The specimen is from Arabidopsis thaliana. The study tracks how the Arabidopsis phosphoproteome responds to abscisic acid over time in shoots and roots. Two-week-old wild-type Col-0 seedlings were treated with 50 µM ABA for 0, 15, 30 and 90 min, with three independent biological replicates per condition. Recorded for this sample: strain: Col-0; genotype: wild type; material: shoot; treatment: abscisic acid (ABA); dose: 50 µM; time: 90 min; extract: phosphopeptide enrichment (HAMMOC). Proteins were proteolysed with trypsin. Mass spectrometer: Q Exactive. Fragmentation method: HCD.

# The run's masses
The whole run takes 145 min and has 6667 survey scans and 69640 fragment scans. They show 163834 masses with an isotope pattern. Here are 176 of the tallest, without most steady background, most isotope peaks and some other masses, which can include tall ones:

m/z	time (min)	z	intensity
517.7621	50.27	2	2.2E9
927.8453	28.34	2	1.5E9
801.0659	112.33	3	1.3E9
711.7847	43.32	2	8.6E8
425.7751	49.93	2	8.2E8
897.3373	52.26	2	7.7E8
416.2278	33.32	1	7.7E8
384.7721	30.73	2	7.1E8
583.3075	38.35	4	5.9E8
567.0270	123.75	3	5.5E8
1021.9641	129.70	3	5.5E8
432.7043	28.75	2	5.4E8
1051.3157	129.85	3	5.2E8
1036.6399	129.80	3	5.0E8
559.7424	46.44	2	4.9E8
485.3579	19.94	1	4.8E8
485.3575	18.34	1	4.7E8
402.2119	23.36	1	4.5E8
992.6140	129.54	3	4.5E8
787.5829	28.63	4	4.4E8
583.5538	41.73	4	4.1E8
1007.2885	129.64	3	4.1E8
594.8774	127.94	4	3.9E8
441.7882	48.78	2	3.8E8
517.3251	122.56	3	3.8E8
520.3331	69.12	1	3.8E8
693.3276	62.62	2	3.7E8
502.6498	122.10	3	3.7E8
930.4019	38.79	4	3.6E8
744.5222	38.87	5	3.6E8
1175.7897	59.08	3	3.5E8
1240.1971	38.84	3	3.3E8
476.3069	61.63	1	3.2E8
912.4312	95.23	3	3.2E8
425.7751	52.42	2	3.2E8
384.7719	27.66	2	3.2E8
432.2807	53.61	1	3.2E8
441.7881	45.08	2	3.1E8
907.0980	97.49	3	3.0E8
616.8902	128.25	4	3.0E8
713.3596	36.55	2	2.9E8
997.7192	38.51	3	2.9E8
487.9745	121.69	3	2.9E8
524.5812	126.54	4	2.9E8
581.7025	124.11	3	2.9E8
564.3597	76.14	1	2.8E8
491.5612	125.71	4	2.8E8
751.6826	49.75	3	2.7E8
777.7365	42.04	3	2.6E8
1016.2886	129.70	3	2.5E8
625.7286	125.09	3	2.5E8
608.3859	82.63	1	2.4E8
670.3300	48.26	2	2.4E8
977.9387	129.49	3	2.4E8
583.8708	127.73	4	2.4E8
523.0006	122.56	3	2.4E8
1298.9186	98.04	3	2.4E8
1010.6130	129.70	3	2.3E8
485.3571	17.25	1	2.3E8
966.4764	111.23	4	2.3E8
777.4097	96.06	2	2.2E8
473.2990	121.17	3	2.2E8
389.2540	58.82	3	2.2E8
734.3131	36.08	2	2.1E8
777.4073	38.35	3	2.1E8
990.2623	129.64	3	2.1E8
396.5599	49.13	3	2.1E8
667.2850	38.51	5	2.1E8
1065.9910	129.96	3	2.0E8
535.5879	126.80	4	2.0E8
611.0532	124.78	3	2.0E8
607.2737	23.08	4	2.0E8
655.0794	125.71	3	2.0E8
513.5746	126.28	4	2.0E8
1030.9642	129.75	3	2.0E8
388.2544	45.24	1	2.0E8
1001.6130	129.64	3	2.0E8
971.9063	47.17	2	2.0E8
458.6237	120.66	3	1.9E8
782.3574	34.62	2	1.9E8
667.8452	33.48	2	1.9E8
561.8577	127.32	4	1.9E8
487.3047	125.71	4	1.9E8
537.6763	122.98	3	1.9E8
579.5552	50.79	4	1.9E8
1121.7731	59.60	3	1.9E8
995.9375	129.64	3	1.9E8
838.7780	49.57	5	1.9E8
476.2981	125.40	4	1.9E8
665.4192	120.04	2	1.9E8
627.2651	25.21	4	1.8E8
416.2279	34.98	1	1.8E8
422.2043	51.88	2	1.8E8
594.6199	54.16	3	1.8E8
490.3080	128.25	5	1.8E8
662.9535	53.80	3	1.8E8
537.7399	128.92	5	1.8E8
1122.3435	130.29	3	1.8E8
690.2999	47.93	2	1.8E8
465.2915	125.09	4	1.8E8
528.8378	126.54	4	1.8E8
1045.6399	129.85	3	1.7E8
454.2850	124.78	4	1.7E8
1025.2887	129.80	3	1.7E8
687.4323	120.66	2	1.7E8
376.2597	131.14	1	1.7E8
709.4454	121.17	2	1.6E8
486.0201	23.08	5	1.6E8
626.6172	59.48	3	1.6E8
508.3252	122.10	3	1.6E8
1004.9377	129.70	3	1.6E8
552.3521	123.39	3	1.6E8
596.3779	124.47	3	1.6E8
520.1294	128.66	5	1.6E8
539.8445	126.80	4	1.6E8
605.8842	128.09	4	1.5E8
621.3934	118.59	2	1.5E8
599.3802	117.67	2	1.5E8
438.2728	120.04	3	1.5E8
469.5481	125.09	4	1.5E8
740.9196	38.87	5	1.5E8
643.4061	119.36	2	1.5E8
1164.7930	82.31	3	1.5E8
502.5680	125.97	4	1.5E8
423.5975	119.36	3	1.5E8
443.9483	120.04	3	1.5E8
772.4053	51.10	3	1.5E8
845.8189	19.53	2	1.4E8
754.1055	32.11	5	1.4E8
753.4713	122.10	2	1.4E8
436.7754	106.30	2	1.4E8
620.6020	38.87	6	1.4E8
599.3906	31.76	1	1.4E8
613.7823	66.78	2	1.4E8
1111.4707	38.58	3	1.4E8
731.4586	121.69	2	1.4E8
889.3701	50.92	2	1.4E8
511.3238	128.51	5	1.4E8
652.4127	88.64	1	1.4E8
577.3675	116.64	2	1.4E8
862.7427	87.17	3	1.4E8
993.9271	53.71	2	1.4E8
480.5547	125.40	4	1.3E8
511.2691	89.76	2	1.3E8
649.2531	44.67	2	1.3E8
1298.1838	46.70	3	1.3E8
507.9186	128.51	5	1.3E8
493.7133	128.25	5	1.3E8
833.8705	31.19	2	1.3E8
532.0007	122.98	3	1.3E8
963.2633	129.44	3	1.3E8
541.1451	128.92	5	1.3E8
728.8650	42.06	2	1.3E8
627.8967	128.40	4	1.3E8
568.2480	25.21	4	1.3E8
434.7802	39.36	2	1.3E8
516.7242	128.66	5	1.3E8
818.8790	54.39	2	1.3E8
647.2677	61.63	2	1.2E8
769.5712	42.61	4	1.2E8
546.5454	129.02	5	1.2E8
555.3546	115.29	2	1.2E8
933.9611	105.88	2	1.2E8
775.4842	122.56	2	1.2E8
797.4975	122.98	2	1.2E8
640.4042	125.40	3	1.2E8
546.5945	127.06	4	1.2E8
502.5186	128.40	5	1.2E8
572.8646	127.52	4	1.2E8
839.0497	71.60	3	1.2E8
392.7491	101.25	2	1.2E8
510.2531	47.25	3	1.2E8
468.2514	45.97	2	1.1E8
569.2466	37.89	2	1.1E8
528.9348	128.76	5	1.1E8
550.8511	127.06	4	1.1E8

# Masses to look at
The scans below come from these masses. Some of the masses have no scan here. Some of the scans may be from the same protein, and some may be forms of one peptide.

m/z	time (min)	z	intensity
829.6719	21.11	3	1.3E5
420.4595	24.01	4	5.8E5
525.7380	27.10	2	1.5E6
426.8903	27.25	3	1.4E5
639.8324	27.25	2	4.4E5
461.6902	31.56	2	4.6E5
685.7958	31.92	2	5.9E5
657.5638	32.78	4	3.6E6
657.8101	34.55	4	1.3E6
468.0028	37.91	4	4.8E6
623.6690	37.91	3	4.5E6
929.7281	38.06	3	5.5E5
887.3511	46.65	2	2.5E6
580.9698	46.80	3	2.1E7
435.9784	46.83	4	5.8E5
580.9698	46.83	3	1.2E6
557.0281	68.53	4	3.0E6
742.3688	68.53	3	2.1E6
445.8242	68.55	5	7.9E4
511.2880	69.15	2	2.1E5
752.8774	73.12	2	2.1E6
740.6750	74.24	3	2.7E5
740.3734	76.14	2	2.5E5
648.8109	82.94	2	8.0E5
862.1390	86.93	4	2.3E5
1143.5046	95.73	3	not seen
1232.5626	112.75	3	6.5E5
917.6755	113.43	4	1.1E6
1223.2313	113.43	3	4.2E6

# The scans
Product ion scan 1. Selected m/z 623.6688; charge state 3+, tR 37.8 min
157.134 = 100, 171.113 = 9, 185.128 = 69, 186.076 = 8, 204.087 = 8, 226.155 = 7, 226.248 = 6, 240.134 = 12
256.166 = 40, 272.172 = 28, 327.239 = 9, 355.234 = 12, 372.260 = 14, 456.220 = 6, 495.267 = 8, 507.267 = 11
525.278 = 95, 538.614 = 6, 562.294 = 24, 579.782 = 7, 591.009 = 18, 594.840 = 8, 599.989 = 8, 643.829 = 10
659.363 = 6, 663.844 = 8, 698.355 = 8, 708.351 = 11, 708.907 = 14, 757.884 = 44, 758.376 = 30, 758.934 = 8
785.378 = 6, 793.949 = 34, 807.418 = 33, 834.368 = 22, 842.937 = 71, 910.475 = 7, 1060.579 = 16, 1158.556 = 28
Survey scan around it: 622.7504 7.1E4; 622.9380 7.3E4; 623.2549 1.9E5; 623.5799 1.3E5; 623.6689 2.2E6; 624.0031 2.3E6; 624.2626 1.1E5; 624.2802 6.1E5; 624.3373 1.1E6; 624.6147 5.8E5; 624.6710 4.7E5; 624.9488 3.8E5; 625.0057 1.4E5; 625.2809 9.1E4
Best candidate: ALAVVEKPIEEHT[+79.9663]PKK
Assignment confidence: good
Source protein: Remorin (DBP, O80837)
Explained peaks:
ion	m/z
a2	157.134
y14^2	842.937
b2	185.128
y12^2	757.884
b3	256.166
y14-H3PO4^2	793.949
y13^2	807.418
y9	1158.556
y14^3	562.294
parent-H3PO4^3	591.009
y9-H3PO4	1060.579
y3	372.260
b4	355.234
y11^2	708.351
y10^2	643.829
a4	327.239
internal-AV	171.113
y15^3	599.989
y10-H3PO4^2	594.840
internal-KP	226.155
y9^2	579.782
y11-H3PO4^2	659.363
y13^3	538.614

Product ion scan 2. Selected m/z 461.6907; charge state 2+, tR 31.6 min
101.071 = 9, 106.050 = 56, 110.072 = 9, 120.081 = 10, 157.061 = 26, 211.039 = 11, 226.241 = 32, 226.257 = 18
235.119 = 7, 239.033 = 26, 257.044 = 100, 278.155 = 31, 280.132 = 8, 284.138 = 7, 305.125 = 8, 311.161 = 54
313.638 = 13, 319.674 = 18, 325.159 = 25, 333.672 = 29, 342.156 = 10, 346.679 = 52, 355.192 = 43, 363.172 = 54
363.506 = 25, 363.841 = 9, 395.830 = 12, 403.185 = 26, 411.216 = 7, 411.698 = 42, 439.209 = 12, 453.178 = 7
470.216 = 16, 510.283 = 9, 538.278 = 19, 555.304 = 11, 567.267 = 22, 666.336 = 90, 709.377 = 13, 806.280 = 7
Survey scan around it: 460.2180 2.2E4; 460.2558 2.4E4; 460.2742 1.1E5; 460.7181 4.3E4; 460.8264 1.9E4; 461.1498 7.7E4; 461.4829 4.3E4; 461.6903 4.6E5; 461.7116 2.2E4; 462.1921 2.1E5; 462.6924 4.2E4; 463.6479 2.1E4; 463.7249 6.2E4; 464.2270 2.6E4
Best candidate: VPHGFQC[+47.9847]S
Assignment confidence: tentative
Source protein: At2g45180 (At2g45180, Q42044), if the peptide is right
Explained peaks:
ion	m/z
y2	257.044
b6	666.336
y1	106.050
b6^2	333.672
y2-H2O	239.033
b6-NH3^2	325.159
internal-PHGFQ	567.267
b5	538.278
internal-HGFQ	470.216
internal-PHGF	439.209
Imm-F	120.081
internal-HGF	342.156
Imm-Q	101.071
Imm-H	110.072
a5	510.283
y7-NH3	806.280
parent-NH3^2	453.178

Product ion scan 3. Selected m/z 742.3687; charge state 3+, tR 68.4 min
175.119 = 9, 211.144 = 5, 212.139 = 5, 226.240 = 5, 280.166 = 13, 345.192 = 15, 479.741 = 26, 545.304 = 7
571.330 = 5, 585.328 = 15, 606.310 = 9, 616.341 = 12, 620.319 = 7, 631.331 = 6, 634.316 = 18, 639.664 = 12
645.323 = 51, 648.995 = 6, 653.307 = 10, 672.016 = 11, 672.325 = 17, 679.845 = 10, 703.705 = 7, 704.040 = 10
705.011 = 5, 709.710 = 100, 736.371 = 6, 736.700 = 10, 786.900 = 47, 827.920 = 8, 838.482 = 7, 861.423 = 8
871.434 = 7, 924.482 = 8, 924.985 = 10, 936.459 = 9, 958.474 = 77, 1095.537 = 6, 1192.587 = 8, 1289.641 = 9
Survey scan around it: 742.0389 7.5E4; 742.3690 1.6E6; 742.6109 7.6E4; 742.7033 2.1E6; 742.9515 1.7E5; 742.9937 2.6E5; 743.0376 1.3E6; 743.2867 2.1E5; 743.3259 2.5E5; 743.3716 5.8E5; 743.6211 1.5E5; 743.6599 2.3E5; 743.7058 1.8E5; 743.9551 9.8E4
Best candidate: LPS[+79.9663]FKPSVPPHPTEGYHVR
Assignment confidence: firm
Source protein: E3 ubiquitin-protein ligase RGLG2 (RGLG2, Q9LY87)
Explained peaks:
ion	m/z
parent-H3PO4^3	709.710
y8	958.474
y11^2	645.323
y14^2	786.900
y8^2	479.741
b11^2	634.316
y17^3	672.325
b11-H3PO4^2	585.328
b3-H3PO4	280.166
b5	653.307
y16^2+i	924.985
parent-NH3^3	736.700
b8	936.459
y11	1289.641
y1	175.119
y10	1192.587
y16^2	924.482
y7	861.423
b8-H3PO4	838.482
y5	631.331
parent-H2O^3	736.371
y9	1095.537
b2	211.144

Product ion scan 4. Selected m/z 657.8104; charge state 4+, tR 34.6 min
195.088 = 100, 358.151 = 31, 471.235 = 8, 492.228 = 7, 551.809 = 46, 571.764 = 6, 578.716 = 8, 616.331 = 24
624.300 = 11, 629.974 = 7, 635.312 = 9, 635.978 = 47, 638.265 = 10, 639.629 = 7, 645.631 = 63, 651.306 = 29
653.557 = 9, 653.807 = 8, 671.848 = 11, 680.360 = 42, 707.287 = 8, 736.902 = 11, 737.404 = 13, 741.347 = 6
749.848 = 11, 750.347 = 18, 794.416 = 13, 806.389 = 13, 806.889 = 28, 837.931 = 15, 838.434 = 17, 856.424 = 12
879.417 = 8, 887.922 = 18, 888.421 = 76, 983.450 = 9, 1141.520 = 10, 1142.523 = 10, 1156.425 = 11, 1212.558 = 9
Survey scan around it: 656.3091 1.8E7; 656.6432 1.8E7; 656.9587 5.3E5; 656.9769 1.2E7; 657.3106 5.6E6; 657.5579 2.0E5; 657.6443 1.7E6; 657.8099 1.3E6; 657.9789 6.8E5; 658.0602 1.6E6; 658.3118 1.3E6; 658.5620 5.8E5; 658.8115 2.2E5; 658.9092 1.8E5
Best candidate: S[+79.9663]RSNLSNN[+0.9840]SDIQEPGRPPAGHSVK
Assignment confidence: tentative
Alternative assignments: S[+79.9663]RSNLSN[+0.9840]NSDIQEPGRPPAGHSVK (speculative)
Source protein: Cellulose synthase-like protein D2 (CSLD2, Q9LFL0)
Explained peaks, assuming the first:
ion	m/z
y11^2	551.809
y13^2	680.360
y12^2	616.331
y16^2+i	838.434
y16^2	837.931
y14^2+i	737.404
y15^2	794.416
y13-NH3^2	671.848
b10	1156.425
y14^2	736.902
b5	638.265
parent-NH3^4	653.557
y18^3	635.312
parent-NH3^4+i	653.807
b6-H2O	707.287
b10^2	578.716

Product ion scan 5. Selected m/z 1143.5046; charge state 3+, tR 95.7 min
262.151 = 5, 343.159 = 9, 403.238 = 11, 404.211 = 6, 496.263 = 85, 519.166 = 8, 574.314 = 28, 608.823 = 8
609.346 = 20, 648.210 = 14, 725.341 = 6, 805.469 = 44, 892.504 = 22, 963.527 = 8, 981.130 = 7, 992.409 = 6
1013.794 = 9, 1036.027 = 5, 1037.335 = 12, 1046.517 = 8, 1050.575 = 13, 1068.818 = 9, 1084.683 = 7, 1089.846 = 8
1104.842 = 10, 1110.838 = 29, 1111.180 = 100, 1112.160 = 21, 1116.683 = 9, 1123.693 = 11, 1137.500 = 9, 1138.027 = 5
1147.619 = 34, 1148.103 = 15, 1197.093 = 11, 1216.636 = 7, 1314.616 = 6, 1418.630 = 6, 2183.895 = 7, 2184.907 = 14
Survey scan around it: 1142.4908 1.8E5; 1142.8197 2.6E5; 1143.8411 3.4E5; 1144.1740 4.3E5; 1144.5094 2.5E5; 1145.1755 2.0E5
Best candidate: [-17.0265]-QDYPC[+57.0215]M[+15.9949]NEPKPTFYSGSLS[+79.9663]PSASPVLPHSR
Assignment confidence: good
Source protein: Protein transport Sec1b (SEC1B, Q9SZ77)
Explained peaks:
ion	m/z
parent-H3PO4^3+i	1111.180
y4	496.263
y7	805.469
y11	1147.619
parent-H3PO4^3	1110.838
y11^2	574.314
y8	892.504
y5	609.346
internal-PC[+57.0215]M[+15.9949]NE	648.210
b19-H3PO4+i	2184.907
y10	1050.575
b8	1037.335
y7^2	403.238
internal-PSAS	343.159
parent-H2O^3	1137.500
y27^3	1013.794
y9	963.527
y12-H3PO4^2	608.823
internal-PC[+57.0215]M[+15.9949]N	519.166
b19-H3PO4	2183.895
y12-H3PO4	1216.636
b17-H2O^2	992.409
y12	1314.616
y2	262.151

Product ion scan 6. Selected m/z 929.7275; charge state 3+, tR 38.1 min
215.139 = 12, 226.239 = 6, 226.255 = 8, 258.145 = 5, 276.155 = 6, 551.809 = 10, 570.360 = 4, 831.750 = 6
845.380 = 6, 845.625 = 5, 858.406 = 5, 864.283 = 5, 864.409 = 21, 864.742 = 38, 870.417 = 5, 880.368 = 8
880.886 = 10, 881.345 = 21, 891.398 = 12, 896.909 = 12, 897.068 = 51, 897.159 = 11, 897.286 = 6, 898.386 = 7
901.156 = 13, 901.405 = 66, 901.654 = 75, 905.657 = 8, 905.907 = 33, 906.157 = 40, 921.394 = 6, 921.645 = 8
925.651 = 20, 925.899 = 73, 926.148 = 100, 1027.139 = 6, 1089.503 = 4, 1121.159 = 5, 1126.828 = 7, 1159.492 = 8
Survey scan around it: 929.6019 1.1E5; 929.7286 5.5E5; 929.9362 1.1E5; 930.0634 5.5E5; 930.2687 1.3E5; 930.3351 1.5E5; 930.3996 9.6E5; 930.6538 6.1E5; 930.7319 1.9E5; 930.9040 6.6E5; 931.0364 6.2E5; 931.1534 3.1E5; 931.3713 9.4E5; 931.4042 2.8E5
Best candidate: S[+79.9663]RSNLS[+79.9663]NNS[+79.9663]DIQEPGRPPAGHSVK
Assignment confidence: speculative
Alternative assignments: S[+79.9663]RS[+79.9663]NLSNNS[+79.9663]DIQEPGRPPAGHSVK (speculative); S[+79.9663]RS[+79.9663]NLS[+79.9663]NNSDIQEPGRPPAGHSVK (speculative)
Source protein: Cellulose synthase-like protein D2 (CSLD2, Q9LFL0), if the peptide is right
Explained peaks, assuming the first:
ion	m/z
parent-H3PO4^3	897.068
y11^2	551.809

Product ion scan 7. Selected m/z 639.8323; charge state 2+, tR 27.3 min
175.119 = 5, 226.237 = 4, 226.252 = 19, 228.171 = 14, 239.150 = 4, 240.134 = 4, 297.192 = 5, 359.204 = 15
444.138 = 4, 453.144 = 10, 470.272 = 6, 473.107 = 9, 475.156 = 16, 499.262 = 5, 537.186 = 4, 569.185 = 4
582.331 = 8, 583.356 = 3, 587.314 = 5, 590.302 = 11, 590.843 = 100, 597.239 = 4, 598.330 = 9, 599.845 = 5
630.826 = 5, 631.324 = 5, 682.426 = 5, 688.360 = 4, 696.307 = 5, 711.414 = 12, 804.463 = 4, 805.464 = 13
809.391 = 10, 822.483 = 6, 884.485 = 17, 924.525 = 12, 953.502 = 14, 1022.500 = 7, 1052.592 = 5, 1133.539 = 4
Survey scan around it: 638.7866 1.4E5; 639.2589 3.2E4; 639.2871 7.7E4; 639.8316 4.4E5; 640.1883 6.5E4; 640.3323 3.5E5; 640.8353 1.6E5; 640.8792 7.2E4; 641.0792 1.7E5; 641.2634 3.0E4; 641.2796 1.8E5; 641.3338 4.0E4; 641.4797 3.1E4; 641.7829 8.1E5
Best candidate: KQNVIVAS[+79.9663]PSR
Assignment confidence: firm
Source protein: hypothetical protein (AT9943_LOCUS1829, A0A7G2DV10)
Explained peaks:
ion	m/z
parent-H3PO4^2	590.843
y3	359.204
y7-H3PO4	711.414
y9-H3PO4	924.525
y7	809.391
y6-H3PO4	598.330
y9	1022.500
b8-H3PO4	822.483
b4	470.272
y6	696.307
y10-H3PO4	1052.592
parent-NH3^2	631.324
parent-H2O^2	630.826
y1	175.119
y5-H3PO4	499.262
b6	682.426
b2-NH3	240.134
y5	597.239
y10-NH3	1133.539
b2-H2O	239.150
b5	583.356

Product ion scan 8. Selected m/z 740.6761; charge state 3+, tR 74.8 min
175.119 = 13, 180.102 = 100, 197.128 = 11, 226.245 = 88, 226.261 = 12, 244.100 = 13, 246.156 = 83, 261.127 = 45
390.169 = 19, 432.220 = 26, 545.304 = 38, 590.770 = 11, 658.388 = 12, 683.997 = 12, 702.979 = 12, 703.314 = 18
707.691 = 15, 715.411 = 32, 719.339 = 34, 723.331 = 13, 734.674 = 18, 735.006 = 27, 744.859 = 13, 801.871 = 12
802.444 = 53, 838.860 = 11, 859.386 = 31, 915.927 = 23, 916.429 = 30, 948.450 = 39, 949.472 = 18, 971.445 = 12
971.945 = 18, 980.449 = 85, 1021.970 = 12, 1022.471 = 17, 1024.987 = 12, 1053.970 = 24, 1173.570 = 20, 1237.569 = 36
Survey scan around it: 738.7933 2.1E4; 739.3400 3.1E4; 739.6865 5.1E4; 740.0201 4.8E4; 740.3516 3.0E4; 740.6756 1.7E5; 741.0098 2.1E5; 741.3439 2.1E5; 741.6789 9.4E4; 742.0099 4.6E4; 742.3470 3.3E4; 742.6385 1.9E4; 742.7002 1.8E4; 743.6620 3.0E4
Best candidate: IM[+15.9949]EIDDHIGC[+57.0215]AM[+15.9949]SGLIADAR
Assignment confidence: firm
Source protein: Proteasome subunit alpha type-5-A (PAE1, O81149) (or a close relative)
Explained peaks:
ion	m/z
y18^2	980.449
y2	246.156
y8	802.444
b2	261.127
y18-CH4SO^2	948.450
y5	545.304
y12	1237.569
parent-CH4SO^3	719.339
y7	715.411
y16^2	859.386
y17^2+i	916.429
parent-NH3^3	735.006
y4	432.220
y19^2	1053.970
y17^2	915.927
y12-CH4SO	1173.570
b3	390.169
parent-H2O^3	734.674
y9	949.472
y18-H2O^2+i	971.945
y19^3+i	703.314
y19-CH4SO^2+i	1022.471
y1	175.119
y19^3	702.979
y6	658.388
y15^2	801.871
y18-H2O^2	971.445
y19-CH4SO^2	1021.970
b2-CH4SO	197.128

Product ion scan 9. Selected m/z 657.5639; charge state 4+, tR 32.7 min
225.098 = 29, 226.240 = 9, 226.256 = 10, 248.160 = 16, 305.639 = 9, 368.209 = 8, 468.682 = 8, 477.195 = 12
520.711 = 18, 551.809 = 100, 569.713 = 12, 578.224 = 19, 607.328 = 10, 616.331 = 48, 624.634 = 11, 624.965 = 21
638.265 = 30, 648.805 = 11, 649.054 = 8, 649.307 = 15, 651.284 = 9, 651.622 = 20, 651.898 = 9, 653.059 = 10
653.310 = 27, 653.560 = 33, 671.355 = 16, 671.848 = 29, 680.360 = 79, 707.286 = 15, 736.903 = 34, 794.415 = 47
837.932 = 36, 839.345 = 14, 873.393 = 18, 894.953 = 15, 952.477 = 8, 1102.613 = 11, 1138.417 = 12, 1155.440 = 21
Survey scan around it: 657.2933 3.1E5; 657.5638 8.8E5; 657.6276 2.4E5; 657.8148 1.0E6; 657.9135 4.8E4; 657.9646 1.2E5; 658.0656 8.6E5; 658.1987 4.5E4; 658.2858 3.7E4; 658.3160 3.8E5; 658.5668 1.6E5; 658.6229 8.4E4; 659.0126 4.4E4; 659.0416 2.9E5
Best candidate: SRS[+79.9663]NLSNNSDIQEPGRPPAGHSVK
Assignment confidence: tentative
Alternative assignments: S[+79.9663]RSNLSNNSDIQEPGRPPAGHSVK (speculative)
Source protein: Cellulose synthase-like protein D2 (CSLD2, Q9LFL0)
Explained peaks, assuming the first:
ion	m/z
y11^2	551.809
y13^2	680.360
y12^2	616.331
y15^2	794.415
y16^2	837.932
y14^2	736.903
parent-NH3^4+i	653.560
b5	638.265
y13-NH3^2	671.848
internal-HS	225.098
parent-NH3^4	653.310
b10	1155.440
b10^2	578.224
b9^2	520.711
y13-H2O^2	671.355
y17^2	894.953
b6-H2O	707.286
b7	839.345
b10-NH3	1138.417
b8^2	477.195
b10-NH3^2	569.713
y11	1102.613
y12-H2O^2	607.328
parent-H2O^4	653.059
y11^3	368.209
b8-NH3^2	468.682

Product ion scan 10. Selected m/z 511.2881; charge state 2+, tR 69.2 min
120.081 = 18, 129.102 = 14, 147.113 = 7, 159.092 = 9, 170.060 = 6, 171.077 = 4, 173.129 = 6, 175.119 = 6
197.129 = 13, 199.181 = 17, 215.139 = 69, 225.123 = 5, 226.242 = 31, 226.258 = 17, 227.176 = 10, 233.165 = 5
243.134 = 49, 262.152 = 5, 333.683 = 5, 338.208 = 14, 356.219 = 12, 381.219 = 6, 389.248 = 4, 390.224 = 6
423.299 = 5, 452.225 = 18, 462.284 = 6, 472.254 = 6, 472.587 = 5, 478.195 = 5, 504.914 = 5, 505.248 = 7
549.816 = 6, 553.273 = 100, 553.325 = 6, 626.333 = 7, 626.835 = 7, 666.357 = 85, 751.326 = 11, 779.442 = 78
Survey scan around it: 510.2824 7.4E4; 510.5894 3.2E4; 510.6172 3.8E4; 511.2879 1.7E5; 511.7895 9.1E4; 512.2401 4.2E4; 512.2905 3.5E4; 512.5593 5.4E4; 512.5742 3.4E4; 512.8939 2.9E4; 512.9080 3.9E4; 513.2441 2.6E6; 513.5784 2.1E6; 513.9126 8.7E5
Best candidate: EIIITW[+3.9949]SR
Assignment confidence: good
Source protein: Small ribosomal subunit protein uS19c (rps19, P56808)
Explained peaks:
ion	m/z
y4	553.273
y5	666.357
y6	779.442
a2	215.139
b2	243.134
y3	452.225
internal-II-CO	199.181
b3-H2O	338.208
b3	356.219
internal-II	227.176
Imm-W	159.092
y6^2	390.224
y1	175.119
y6-H2O^2	381.219
y2	262.152
b2-H2O	225.123
y5^2	333.683

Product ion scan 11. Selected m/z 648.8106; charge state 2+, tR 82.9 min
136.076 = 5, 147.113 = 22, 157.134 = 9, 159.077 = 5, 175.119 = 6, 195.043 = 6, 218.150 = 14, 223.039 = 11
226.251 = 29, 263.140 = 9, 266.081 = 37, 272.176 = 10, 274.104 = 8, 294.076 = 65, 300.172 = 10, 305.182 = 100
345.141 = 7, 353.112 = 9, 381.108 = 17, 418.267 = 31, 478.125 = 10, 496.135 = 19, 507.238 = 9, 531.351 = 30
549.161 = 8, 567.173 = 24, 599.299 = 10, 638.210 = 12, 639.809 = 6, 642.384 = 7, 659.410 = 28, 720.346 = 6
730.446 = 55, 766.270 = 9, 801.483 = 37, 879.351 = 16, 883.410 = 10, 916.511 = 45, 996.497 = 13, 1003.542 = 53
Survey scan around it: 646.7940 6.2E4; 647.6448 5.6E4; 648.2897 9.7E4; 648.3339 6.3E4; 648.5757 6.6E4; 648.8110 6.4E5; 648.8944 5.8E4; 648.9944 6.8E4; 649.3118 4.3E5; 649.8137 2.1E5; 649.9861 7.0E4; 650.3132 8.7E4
Best candidate: C[+47.9847]AASDAAQLISAK
Assignment confidence: good
Source protein: L-ascorbate peroxidase T, chloroplastic (APXT, Q42593)
Explained peaks:
ion	m/z
y3	305.182
b3	294.076
y7	730.446
y10	1003.542
y9	916.511
y8	801.483
a3	266.081
y4	418.267
y5	531.351
y6	659.410
b6	567.173
y1	147.113
b5	496.135
b4	381.108
b9	879.351
y2	218.150
b7	638.210
b2	223.039
b5-H2O	478.125
a4	353.112
b8	766.270
internal-ASD	274.104
b6-H2O	549.161
internal-AASD	345.141
y6-NH3	642.384
a2	195.043
parent-H2O^2	639.809
internal-AS	159.077

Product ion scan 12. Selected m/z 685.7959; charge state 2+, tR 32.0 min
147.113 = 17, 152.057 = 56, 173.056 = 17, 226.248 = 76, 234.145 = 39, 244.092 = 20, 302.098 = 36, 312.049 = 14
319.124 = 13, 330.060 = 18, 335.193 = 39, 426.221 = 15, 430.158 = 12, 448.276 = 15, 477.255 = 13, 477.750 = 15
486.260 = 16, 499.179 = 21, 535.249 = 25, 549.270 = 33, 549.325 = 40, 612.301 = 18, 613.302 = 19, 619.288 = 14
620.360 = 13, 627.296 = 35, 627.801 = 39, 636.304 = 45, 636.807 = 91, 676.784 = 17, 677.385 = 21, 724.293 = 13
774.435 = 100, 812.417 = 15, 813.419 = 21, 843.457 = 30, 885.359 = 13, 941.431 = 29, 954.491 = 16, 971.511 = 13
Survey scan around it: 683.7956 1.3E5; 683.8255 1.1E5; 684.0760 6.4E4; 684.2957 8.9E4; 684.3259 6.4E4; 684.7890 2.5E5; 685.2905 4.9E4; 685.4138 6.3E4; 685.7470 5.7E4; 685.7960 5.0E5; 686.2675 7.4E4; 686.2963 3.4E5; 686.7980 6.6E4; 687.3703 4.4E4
Best candidate: DGEQS[+79.9663]PGATLTSK
Assignment confidence: firm
Source protein: 2-isopropylmalate synthase 1, chloroplastic (IPMS1, Q9LPR4) (or a close relative)
Explained peaks:
ion	m/z
y8	774.435
parent-H3PO4^2	636.807
y5	549.325
y3	335.193
y2	234.145
b3	302.098
y9-H3PO4	843.457
y9	941.431
y10^2	535.249
b5-H3PO4	499.179
y7	677.385
parent-H2O^2	676.784
y1	147.113
b2	173.056
y10-H3PO4^2	486.260
y4	448.276
y6	620.360
y10-H3PO4	971.511
b8-H3PO4	724.293
b4	430.158

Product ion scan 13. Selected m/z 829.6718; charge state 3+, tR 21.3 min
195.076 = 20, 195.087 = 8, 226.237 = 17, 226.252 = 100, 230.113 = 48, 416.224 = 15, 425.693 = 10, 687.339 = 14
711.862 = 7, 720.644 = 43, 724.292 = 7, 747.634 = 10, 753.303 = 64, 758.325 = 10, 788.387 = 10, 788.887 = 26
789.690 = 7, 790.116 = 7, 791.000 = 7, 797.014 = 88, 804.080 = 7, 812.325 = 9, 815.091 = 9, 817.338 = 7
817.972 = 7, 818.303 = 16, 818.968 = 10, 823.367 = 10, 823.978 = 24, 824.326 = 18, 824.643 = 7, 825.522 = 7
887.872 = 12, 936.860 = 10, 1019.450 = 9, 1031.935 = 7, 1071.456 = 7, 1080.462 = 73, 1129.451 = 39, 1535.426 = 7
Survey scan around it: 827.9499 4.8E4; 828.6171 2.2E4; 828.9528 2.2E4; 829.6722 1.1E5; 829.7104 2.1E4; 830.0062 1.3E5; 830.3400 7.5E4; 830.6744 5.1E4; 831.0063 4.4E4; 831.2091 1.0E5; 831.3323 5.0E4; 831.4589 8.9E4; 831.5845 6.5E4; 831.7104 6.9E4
Best candidate: TQPC[+57.0215]KS[+79.9663]NRGDEDC[+57.0215]ATAAEGPSR
Assignment confidence: good
Source protein: Mitogen-activated protein kinase 16 (MPK16, Q8W4J2)
Explained peaks:
ion	m/z
parent-H3PO4^3	797.014
y20-H3PO4^2	1080.462
y20^3	753.303
b2	230.113
y20^2	1129.451
y4	416.224
y7	687.339
y17-H3PO4^2	887.872
y8	788.387
y17^2	936.860
y10	1019.450
y19-H3PO4^2	1031.935

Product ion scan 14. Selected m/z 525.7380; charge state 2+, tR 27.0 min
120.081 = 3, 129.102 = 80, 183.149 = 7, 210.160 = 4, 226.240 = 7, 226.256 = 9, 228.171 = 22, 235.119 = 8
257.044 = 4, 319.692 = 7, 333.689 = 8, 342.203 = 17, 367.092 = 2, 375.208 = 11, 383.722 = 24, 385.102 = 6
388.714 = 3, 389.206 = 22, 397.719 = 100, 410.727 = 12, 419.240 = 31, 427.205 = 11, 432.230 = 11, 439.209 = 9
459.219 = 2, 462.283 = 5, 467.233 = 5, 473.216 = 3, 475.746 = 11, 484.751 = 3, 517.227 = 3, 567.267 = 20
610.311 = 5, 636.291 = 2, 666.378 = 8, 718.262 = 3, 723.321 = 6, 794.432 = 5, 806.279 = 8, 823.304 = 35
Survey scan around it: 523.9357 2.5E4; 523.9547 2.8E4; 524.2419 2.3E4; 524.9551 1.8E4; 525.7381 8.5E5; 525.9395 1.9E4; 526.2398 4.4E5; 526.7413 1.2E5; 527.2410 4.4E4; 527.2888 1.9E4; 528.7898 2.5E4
Best candidate: KVPHGFQC[+47.9847]S
Assignment confidence: good
Source protein: At2g45180 (At2g45180, Q42044)
Explained peaks:
ion	m/z
b7^2	397.719
y7	823.304
b7-NH3^2	389.206
b2	228.171
internal-PHGFQ	567.267
internal-PHGF	439.209
y7-NH3	806.279
b6	666.378
internal-PH	235.119
b6^2	333.689
y3	385.102
b7	794.432
b4	462.283
y2	257.044
b2-H2O	210.160
b7-H2O^2	388.714
b8^2	473.216
parent-NH3^2	517.227
Imm-F	120.081
internal-PHGFQC[+47.9847]	718.262
y3-H2O	367.092

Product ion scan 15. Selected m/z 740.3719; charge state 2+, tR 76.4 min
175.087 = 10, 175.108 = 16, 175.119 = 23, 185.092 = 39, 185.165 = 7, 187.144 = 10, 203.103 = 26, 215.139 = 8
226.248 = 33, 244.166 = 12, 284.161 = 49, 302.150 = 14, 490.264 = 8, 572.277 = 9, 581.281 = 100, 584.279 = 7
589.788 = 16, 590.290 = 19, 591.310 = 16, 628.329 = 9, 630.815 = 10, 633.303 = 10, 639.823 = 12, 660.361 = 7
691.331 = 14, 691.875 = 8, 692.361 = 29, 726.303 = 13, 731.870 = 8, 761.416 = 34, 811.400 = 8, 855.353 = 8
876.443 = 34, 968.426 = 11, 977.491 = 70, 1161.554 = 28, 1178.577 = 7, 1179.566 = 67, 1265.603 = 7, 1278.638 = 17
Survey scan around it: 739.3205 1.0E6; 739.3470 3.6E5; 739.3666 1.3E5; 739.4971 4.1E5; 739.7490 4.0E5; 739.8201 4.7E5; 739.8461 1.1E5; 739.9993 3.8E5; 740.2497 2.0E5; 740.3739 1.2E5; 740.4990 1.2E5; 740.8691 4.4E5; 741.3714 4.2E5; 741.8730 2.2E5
Best candidate: ITSPLLEPS[+79.9663]SVEK
Assignment confidence: tentative
Alternative assignments: ITSPLLEPSS[+79.9663]VEK (tentative)
Source protein: Proteasome subunit alpha type-5-A (PAE1, O81149) (or a close relative)
Explained peaks, assuming the first:
ion	m/z
y10-NH3^2	581.281
b3-H2O	284.161
y10-NH3	1161.554
y10^2+i	590.290
y10^2	589.788
y6	726.303
y8	968.426
y11^2	633.303
a2	187.144
y6-H3PO4	628.329
parent-NH3^2	731.870
y7	855.353
b2	215.139
y10	1178.577
y11	1265.603

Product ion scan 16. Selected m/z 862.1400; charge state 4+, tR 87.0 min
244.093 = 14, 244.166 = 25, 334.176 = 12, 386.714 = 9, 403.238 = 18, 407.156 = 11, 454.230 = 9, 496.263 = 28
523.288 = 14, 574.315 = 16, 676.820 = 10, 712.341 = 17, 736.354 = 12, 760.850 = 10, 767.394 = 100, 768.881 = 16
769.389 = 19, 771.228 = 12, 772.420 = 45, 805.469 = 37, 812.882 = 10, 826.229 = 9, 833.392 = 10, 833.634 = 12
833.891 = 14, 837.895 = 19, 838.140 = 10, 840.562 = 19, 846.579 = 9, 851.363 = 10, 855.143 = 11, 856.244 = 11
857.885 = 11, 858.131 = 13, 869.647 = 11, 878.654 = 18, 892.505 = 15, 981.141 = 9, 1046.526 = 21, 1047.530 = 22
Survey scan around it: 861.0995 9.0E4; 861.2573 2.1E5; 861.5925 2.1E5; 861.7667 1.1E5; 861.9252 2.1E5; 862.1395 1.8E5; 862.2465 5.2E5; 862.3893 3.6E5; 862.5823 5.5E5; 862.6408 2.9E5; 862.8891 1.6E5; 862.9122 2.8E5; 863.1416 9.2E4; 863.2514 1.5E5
Best candidate: QDYPC[+57.0215]M[+15.9949]NEPKPTFYSGSLS[+79.9663]PSASPVLPHSR
Assignment confidence: speculative
Alternative assignments: QDYPC[+57.0215]M[+15.9949]NEPKPTFYSGS[+79.9663]LSPSASPVLPHSR (speculative); QDYPC[+57.0215]M[+15.9949]NEPKPTFYS[+79.9663]GSLSPSASPVLPHSR (speculative); QDYPC[+57.0215]M[+15.9949]NEPKPTFY[+79.9663]SGSLSPSASPVLPHSR (speculative)
Source protein: Protein transport Sec1b (SEC1B, Q9SZ77), if the peptide is right
Explained peaks, assuming the first:
ion	m/z
y7	805.469
y4	496.263
y7^2	403.238
y11^2	574.315
y8	892.505
b2	244.093
parent-NH3^4+i	858.131
parent-NH3^4	857.885
b3	407.156

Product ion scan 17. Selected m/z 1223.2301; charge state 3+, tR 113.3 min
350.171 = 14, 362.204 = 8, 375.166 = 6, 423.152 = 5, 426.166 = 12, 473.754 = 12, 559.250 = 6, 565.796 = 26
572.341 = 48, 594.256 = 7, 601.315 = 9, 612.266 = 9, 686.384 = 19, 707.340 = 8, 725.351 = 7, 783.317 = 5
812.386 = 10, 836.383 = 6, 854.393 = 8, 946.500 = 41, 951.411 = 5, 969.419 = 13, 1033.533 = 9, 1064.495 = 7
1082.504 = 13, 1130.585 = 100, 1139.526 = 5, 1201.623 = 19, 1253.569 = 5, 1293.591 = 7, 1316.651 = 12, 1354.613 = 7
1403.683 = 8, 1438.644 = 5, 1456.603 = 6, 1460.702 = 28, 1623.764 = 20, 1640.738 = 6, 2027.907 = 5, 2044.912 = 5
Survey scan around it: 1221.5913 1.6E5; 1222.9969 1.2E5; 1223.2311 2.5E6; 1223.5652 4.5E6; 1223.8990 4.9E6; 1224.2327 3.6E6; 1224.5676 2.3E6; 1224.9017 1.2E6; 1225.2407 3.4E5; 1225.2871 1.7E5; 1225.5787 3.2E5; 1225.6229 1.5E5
Best candidate: SVYFDLEDLGNTTGQW[+3.9949]DVYGSDAPSPYNPLQSK
Assignment confidence: good
Source protein: Photosystem I reaction center subunit VI-1, chloroplastic (PSAH1, Q9SUI7) (or a close relative)
Explained peaks:
ion	m/z
y10	1130.585
y5	572.341
y8	946.500
y14	1460.702
y10^2	565.796
y15	1623.764
y11	1201.623
y6	686.384
b3	350.171
b8	969.419
b9	1082.504
internal-YFD	426.166
y8^2	473.754
y12	1316.651
y15^2	812.386
b5	612.266
y11^2	601.315
y9	1033.533
y3	362.204
y13	1403.683
b6-H2O	707.340
b7	854.393
b5-H2O	594.256
b12	1354.613
b9-H2O	1064.495
y24^2	1293.591
b6	725.351
internal-PSPYN	559.250
b7-H2O	836.383
b15	1640.738
internal-PYN	375.166
internal-YGSD	423.152
b10	1139.526
b8-H2O	951.411
b13-NH3	1438.644
b11	1253.569
b18	2044.912

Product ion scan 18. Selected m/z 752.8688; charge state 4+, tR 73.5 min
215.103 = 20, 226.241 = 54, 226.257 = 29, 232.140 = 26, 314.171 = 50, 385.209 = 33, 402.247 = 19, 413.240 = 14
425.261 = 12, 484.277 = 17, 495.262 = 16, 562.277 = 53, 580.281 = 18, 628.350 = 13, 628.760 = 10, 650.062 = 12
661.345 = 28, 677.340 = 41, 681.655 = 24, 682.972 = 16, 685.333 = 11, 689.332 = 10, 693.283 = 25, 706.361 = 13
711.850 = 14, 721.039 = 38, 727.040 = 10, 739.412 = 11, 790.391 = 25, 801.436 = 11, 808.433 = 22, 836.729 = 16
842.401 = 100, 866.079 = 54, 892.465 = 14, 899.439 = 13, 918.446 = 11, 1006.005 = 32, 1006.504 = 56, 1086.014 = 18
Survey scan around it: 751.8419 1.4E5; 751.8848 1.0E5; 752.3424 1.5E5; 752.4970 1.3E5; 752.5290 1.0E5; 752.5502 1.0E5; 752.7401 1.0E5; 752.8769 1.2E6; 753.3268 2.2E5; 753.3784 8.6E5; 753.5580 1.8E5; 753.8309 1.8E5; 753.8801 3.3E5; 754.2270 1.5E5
Best candidate: VDVVAPEQC[+57.0215]PEEGRLPDAGPPSPADHLR
Assignment confidence: good
Source protein: L-ascorbate peroxidase T, chloroplastic (APXT, Q42593)
Explained peaks:
ion	m/z
y23^3	842.401
y19^2+i	1006.504
y24^3	866.079
b3	314.171
internal-DVVA	385.209
y19^2	1006.005
b2	215.103
y20^2	1086.014
b5	484.277
y9^2	495.262
b4	413.240
y8	892.465
y3	425.261

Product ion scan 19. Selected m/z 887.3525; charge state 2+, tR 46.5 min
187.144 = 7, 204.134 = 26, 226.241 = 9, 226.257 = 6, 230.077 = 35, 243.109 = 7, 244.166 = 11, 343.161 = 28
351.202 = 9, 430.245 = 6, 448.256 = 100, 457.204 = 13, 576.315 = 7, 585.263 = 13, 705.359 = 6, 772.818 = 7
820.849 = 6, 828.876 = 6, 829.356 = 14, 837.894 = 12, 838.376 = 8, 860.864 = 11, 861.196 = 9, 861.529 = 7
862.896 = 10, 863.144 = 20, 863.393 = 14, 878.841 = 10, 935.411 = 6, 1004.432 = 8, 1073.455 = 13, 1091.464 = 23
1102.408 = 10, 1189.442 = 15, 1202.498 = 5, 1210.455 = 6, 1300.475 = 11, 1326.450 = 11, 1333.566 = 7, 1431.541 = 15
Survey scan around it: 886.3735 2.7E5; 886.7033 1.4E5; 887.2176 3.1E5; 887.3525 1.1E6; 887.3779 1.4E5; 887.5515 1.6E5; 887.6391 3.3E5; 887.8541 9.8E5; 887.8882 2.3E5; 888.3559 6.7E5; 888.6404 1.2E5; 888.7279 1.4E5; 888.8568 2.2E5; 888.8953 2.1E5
Best candidate: NDLNQSS[+79.9663]DDEQPFGK
Assignment confidence: firm
Source protein: UPF0725 protein At3g19520 (At3g19520, Q9LH42)
Explained peaks:
ion	m/z
y4	448.256
b2	230.077
b3	343.161
y2	204.134
y10-H3PO4	1091.464
y10	1189.442
y12	1431.541
b5	585.263
b4	457.204
b11	1326.450
y11-NH3	1300.475
parent-NH3^2	878.841
y9	1102.408
y3	351.202
y9-H3PO4	1004.432
y5	576.315
y13^2	772.818
y12-H3PO4	1333.566
internal-NQ	243.109
y8	935.411
y4-H2O	430.245
y6	705.359

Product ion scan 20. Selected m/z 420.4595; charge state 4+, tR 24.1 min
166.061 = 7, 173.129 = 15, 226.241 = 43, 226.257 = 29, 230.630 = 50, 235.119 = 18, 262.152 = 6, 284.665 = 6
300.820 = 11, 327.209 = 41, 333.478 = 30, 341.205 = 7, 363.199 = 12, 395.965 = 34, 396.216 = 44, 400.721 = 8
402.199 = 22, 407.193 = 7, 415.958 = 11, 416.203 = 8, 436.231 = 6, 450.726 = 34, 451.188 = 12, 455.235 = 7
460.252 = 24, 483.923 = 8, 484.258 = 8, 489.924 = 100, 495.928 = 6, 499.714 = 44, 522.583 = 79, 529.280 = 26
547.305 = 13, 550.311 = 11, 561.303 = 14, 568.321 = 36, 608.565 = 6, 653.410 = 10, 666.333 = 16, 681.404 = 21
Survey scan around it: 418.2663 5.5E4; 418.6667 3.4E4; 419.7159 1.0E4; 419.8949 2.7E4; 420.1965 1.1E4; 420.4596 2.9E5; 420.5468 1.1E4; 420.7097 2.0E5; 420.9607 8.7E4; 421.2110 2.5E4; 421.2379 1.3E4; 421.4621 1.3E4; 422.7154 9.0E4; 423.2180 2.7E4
Best candidate: IGRPGSLPHS[+79.9663]HPTSR
Assignment confidence: firm
Source protein: RING-type E3 ubiquitin transferase (At5g57035, F4K964)
Explained peaks:
ion	m/z
y14^3	522.583
y4^2	230.630
parent-H3PO4^4+i	396.216
y8^2	499.714
b6	568.321
parent-H3PO4^4	395.965
y8-H3PO4^2	450.726
y8^3	333.478
y4	460.252
y7-H3PO4^2	402.199
b7	681.404
internal-PH	235.119
y6-H3PO4	666.333
b11-H3PO4^2	561.303
y3	363.199
y7^2	451.188
parent-H2O^4	415.958
b6-H2O	550.311
a7	653.410
parent-NH3^4	416.203
b7^2	341.205
b11^3	407.193
y2	262.152
b6^2	284.665

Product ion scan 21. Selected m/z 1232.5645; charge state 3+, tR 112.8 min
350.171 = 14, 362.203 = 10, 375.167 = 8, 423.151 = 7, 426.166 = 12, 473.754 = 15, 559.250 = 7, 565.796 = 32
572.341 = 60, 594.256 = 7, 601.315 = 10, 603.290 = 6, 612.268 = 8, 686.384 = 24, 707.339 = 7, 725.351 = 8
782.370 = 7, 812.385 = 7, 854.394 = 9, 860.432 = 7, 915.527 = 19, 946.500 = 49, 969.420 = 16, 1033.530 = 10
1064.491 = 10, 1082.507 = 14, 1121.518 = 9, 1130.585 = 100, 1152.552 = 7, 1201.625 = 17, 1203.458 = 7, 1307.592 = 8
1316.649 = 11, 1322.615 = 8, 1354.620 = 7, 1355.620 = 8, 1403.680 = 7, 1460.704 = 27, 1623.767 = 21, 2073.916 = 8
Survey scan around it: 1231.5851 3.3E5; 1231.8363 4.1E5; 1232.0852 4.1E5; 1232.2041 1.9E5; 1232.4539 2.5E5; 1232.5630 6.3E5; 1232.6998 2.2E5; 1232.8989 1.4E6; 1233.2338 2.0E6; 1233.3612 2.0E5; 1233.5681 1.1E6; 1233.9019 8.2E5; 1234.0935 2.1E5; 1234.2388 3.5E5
Compared with scan 17, this peptide measures about 28.00 Da heavier. The peaks in common include scan 17's y10^2, y11, y11^2, y12, y13, y14, y15 and y15^2. Moved by the same mass, divided by the ion's charge: that scan's y24^2 to 1307.592.
Best candidate: SVYFDLEDLGNTTGQW[+31.9898]DVYGSDAPSPYNPLQSK
Assignment confidence: fair
Source protein: Photosystem I reaction center subunit VI-1, chloroplastic (PSAH1, Q9SUI7) (or a close relative), if the peptide is right
Explained peaks:
ion	m/z
y10	1130.585
y5	572.341
y8	946.500
y10^2	565.796
y14	1460.704
y6	686.384
y15	1623.767
y11	1201.625
b8	969.420
y8^2	473.754
b3	350.171
b9	1082.507
internal-YFD	426.166
y12	1316.649
y3	362.203
b9-H2O	1064.491
y9	1033.530
y11^2	601.315
b10-H2O	1121.518
b7	854.394
internal-PYN	375.167
b6	725.351
b5	612.268
y25-NH3^2	1355.620
y24^2	1307.592
y13	1403.680
internal-YGSD	423.151
y15^2	812.385
b6-H2O	707.339
b12	1354.620
b5-H2O	594.256
internal-PSPYN	559.250

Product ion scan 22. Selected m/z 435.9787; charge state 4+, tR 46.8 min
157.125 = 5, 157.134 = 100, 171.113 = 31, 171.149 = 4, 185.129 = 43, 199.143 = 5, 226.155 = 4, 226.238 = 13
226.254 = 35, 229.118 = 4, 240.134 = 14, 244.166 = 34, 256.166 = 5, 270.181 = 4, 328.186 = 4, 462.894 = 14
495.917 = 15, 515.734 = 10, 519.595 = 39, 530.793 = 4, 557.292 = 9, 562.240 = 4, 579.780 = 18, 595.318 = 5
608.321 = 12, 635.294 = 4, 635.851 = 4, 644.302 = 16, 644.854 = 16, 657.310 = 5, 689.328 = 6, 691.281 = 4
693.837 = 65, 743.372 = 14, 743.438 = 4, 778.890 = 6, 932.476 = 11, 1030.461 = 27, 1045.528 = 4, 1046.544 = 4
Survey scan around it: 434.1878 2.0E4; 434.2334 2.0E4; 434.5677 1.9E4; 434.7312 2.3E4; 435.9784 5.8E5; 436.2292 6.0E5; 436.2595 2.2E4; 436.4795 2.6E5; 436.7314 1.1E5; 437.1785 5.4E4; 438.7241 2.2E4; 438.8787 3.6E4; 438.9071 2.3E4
Against scan 1, this peptide measures about 128.10 Da lighter. Recurring here: scan 1's b2 and b3. Moved by the same mass, divided by the ion's charge: scan 1's y3 to 244.166 (y2 here), y9 to 1030.461 (y8 here), y9^2 to 515.734 (y8^2 here), y10^2 to 579.780 (y9^2 here), y11^2 to 644.302 (y10^2 here).
Best candidate: ALAVVEKPIEEHT[+79.9663]PK
Assignment confidence: firm
Source protein: Remorin (DBP, O80837)
Explained peaks:
ion	m/z
a2	157.134
y11^2	693.837
b2	185.129
y13^3	519.595
y2	244.166
internal-AV	171.113
y8	1030.461
y9^2	579.780
y10^2	644.302
y11-H3PO4^2	644.854
y12^3	495.917
y11^3	462.894
y12^2	743.372
y8-H3PO4	932.476
y8^2	515.734
y14^3	557.292
y13^2	778.890
b3	256.166
internal-VV	199.143
y10-H3PO4^2	595.318
internal-VE	229.118
y10-H2O^2	635.294
y4	562.240
y9-H3PO4^2	530.793
internal-AVV	270.181
y5	691.281
internal-VV-CO	171.149
internal-VVE	328.186
y2-H2O	226.155

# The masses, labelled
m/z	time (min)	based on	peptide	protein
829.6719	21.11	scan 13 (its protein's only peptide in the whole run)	TQPC[+57.0215]KS[+79.9663]NRGDEDC[+57.0215]ATAAEGPSR	MPK16 (rests on one peptide)
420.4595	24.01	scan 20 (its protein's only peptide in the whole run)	IGRPGSLPHS[+79.9663]HPTSR	RING-type E3 ubiquitin transferase (F4K964) (rests on one peptide)
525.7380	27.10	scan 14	KVPHGFQC[+47.9847]S	At2g45180 (Q42044)
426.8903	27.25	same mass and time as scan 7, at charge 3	KQNVIVAS[+79.9663]PSR	hypothetical protein (A0A7G2DV10)
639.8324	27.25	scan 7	KQNVIVAS[+79.9663]PSR	hypothetical protein (A0A7G2DV10)
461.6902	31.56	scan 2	VPHGFQC[+47.9847]S (only a guess)	At2g45180 (Q42044), if the peptide is right
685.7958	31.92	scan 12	DGEQS[+79.9663]PGATLTSK	IPMS1 (or a close relative)
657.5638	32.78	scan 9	SRS[+79.9663]NLSNNSDIQEPGRPPAGHSVK (site uncertain)	CSLD2
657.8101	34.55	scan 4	S[+79.9663]RSNLSNN[+0.9840]SDIQEPGRPPAGHSVK (uncertain)	CSLD2
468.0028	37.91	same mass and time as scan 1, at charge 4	ALAVVEKPIEEHT[+79.9663]PKK	DBP
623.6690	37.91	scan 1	ALAVVEKPIEEHT[+79.9663]PKK	DBP
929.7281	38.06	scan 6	S[+79.9663]RSNLS[+79.9663]NNS[+79.9663]DIQEPGRPPAGHSVK (only a guess)	CSLD2, if the peptide is right
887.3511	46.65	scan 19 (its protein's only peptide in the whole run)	NDLNQSS[+79.9663]DDEQPFGK	At3g19520 (rests on one peptide)
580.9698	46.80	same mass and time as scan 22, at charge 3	ALAVVEKPIEEHT[+79.9663]PK	DBP
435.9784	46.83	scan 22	ALAVVEKPIEEHT[+79.9663]PK	DBP
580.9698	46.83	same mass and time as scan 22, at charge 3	ALAVVEKPIEEHT[+79.9663]PK	DBP
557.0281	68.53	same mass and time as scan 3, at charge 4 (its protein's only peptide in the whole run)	LPS[+79.9663]FKPSVPPHPTEGYHVR	RGLG2 (rests on one peptide)
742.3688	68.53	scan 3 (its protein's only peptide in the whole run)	LPS[+79.9663]FKPSVPPHPTEGYHVR	RGLG2 (rests on one peptide)
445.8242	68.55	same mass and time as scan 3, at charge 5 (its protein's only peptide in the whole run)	LPS[+79.9663]FKPSVPPHPTEGYHVR	RGLG2 (rests on one peptide)
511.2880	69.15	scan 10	EIIITW[+3.9949]SR	rps19
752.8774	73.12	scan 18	VDVVAPEQC[+57.0215]PEEGRLPDAGPPSPADHLR	APXT
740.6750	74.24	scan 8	IM[+15.9949]EIDDHIGC[+57.0215]AM[+15.9949]SGLIADAR	PAE1 (or a close relative)
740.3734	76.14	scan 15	ITSPLLEPS[+79.9663]SVEK (site uncertain)	PAE1 (or a close relative)
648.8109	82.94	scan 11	C[+47.9847]AASDAAQLISAK	APXT
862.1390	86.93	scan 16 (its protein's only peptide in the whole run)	QDYPC[+57.0215]M[+15.9949]NEPKPTFYSGSLS[+79.9663]PSASPVLPHSR (only a guess)	SEC1B, if the peptide is right (rests on one peptide)
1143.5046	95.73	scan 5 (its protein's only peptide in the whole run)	[-17.0265]-QDYPC[+57.0215]M[+15.9949]NEPKPTFYSGSLS[+79.9663]PSASPVLPHSR	SEC1B (rests on one peptide)
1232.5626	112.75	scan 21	SVYFDLEDLGNTTGQW[+31.9898]DVYGSDAPSPYNPLQSK (uncertain)	PSAH1 (or a close relative), if the peptide is right
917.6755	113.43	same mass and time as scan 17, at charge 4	SVYFDLEDLGNTTGQW[+3.9949]DVYGSDAPSPYNPLQSK	PSAH1 (or a close relative)
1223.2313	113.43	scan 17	SVYFDLEDLGNTTGQW[+3.9949]DVYGSDAPSPYNPLQSK	PSAH1 (or a close relative)

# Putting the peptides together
- Scans 1 and 22: 2 peptides of Remorin (DBP, O80837). These scans cover residues 46-61 of its 190 residues.
- Scans 8 and 15: 2 peptides of Proteasome subunit alpha type-5-A (PAE1, O81149). These scans cover residues 54-86 of its 237 residues. Each could also come from a close relative.
- Scans 11 and 18: 2 peptides of L-ascorbate peroxidase T, chloroplastic (APXT, Q42593). These scans cover residues 78-90 and 194-221 of its 426 residues.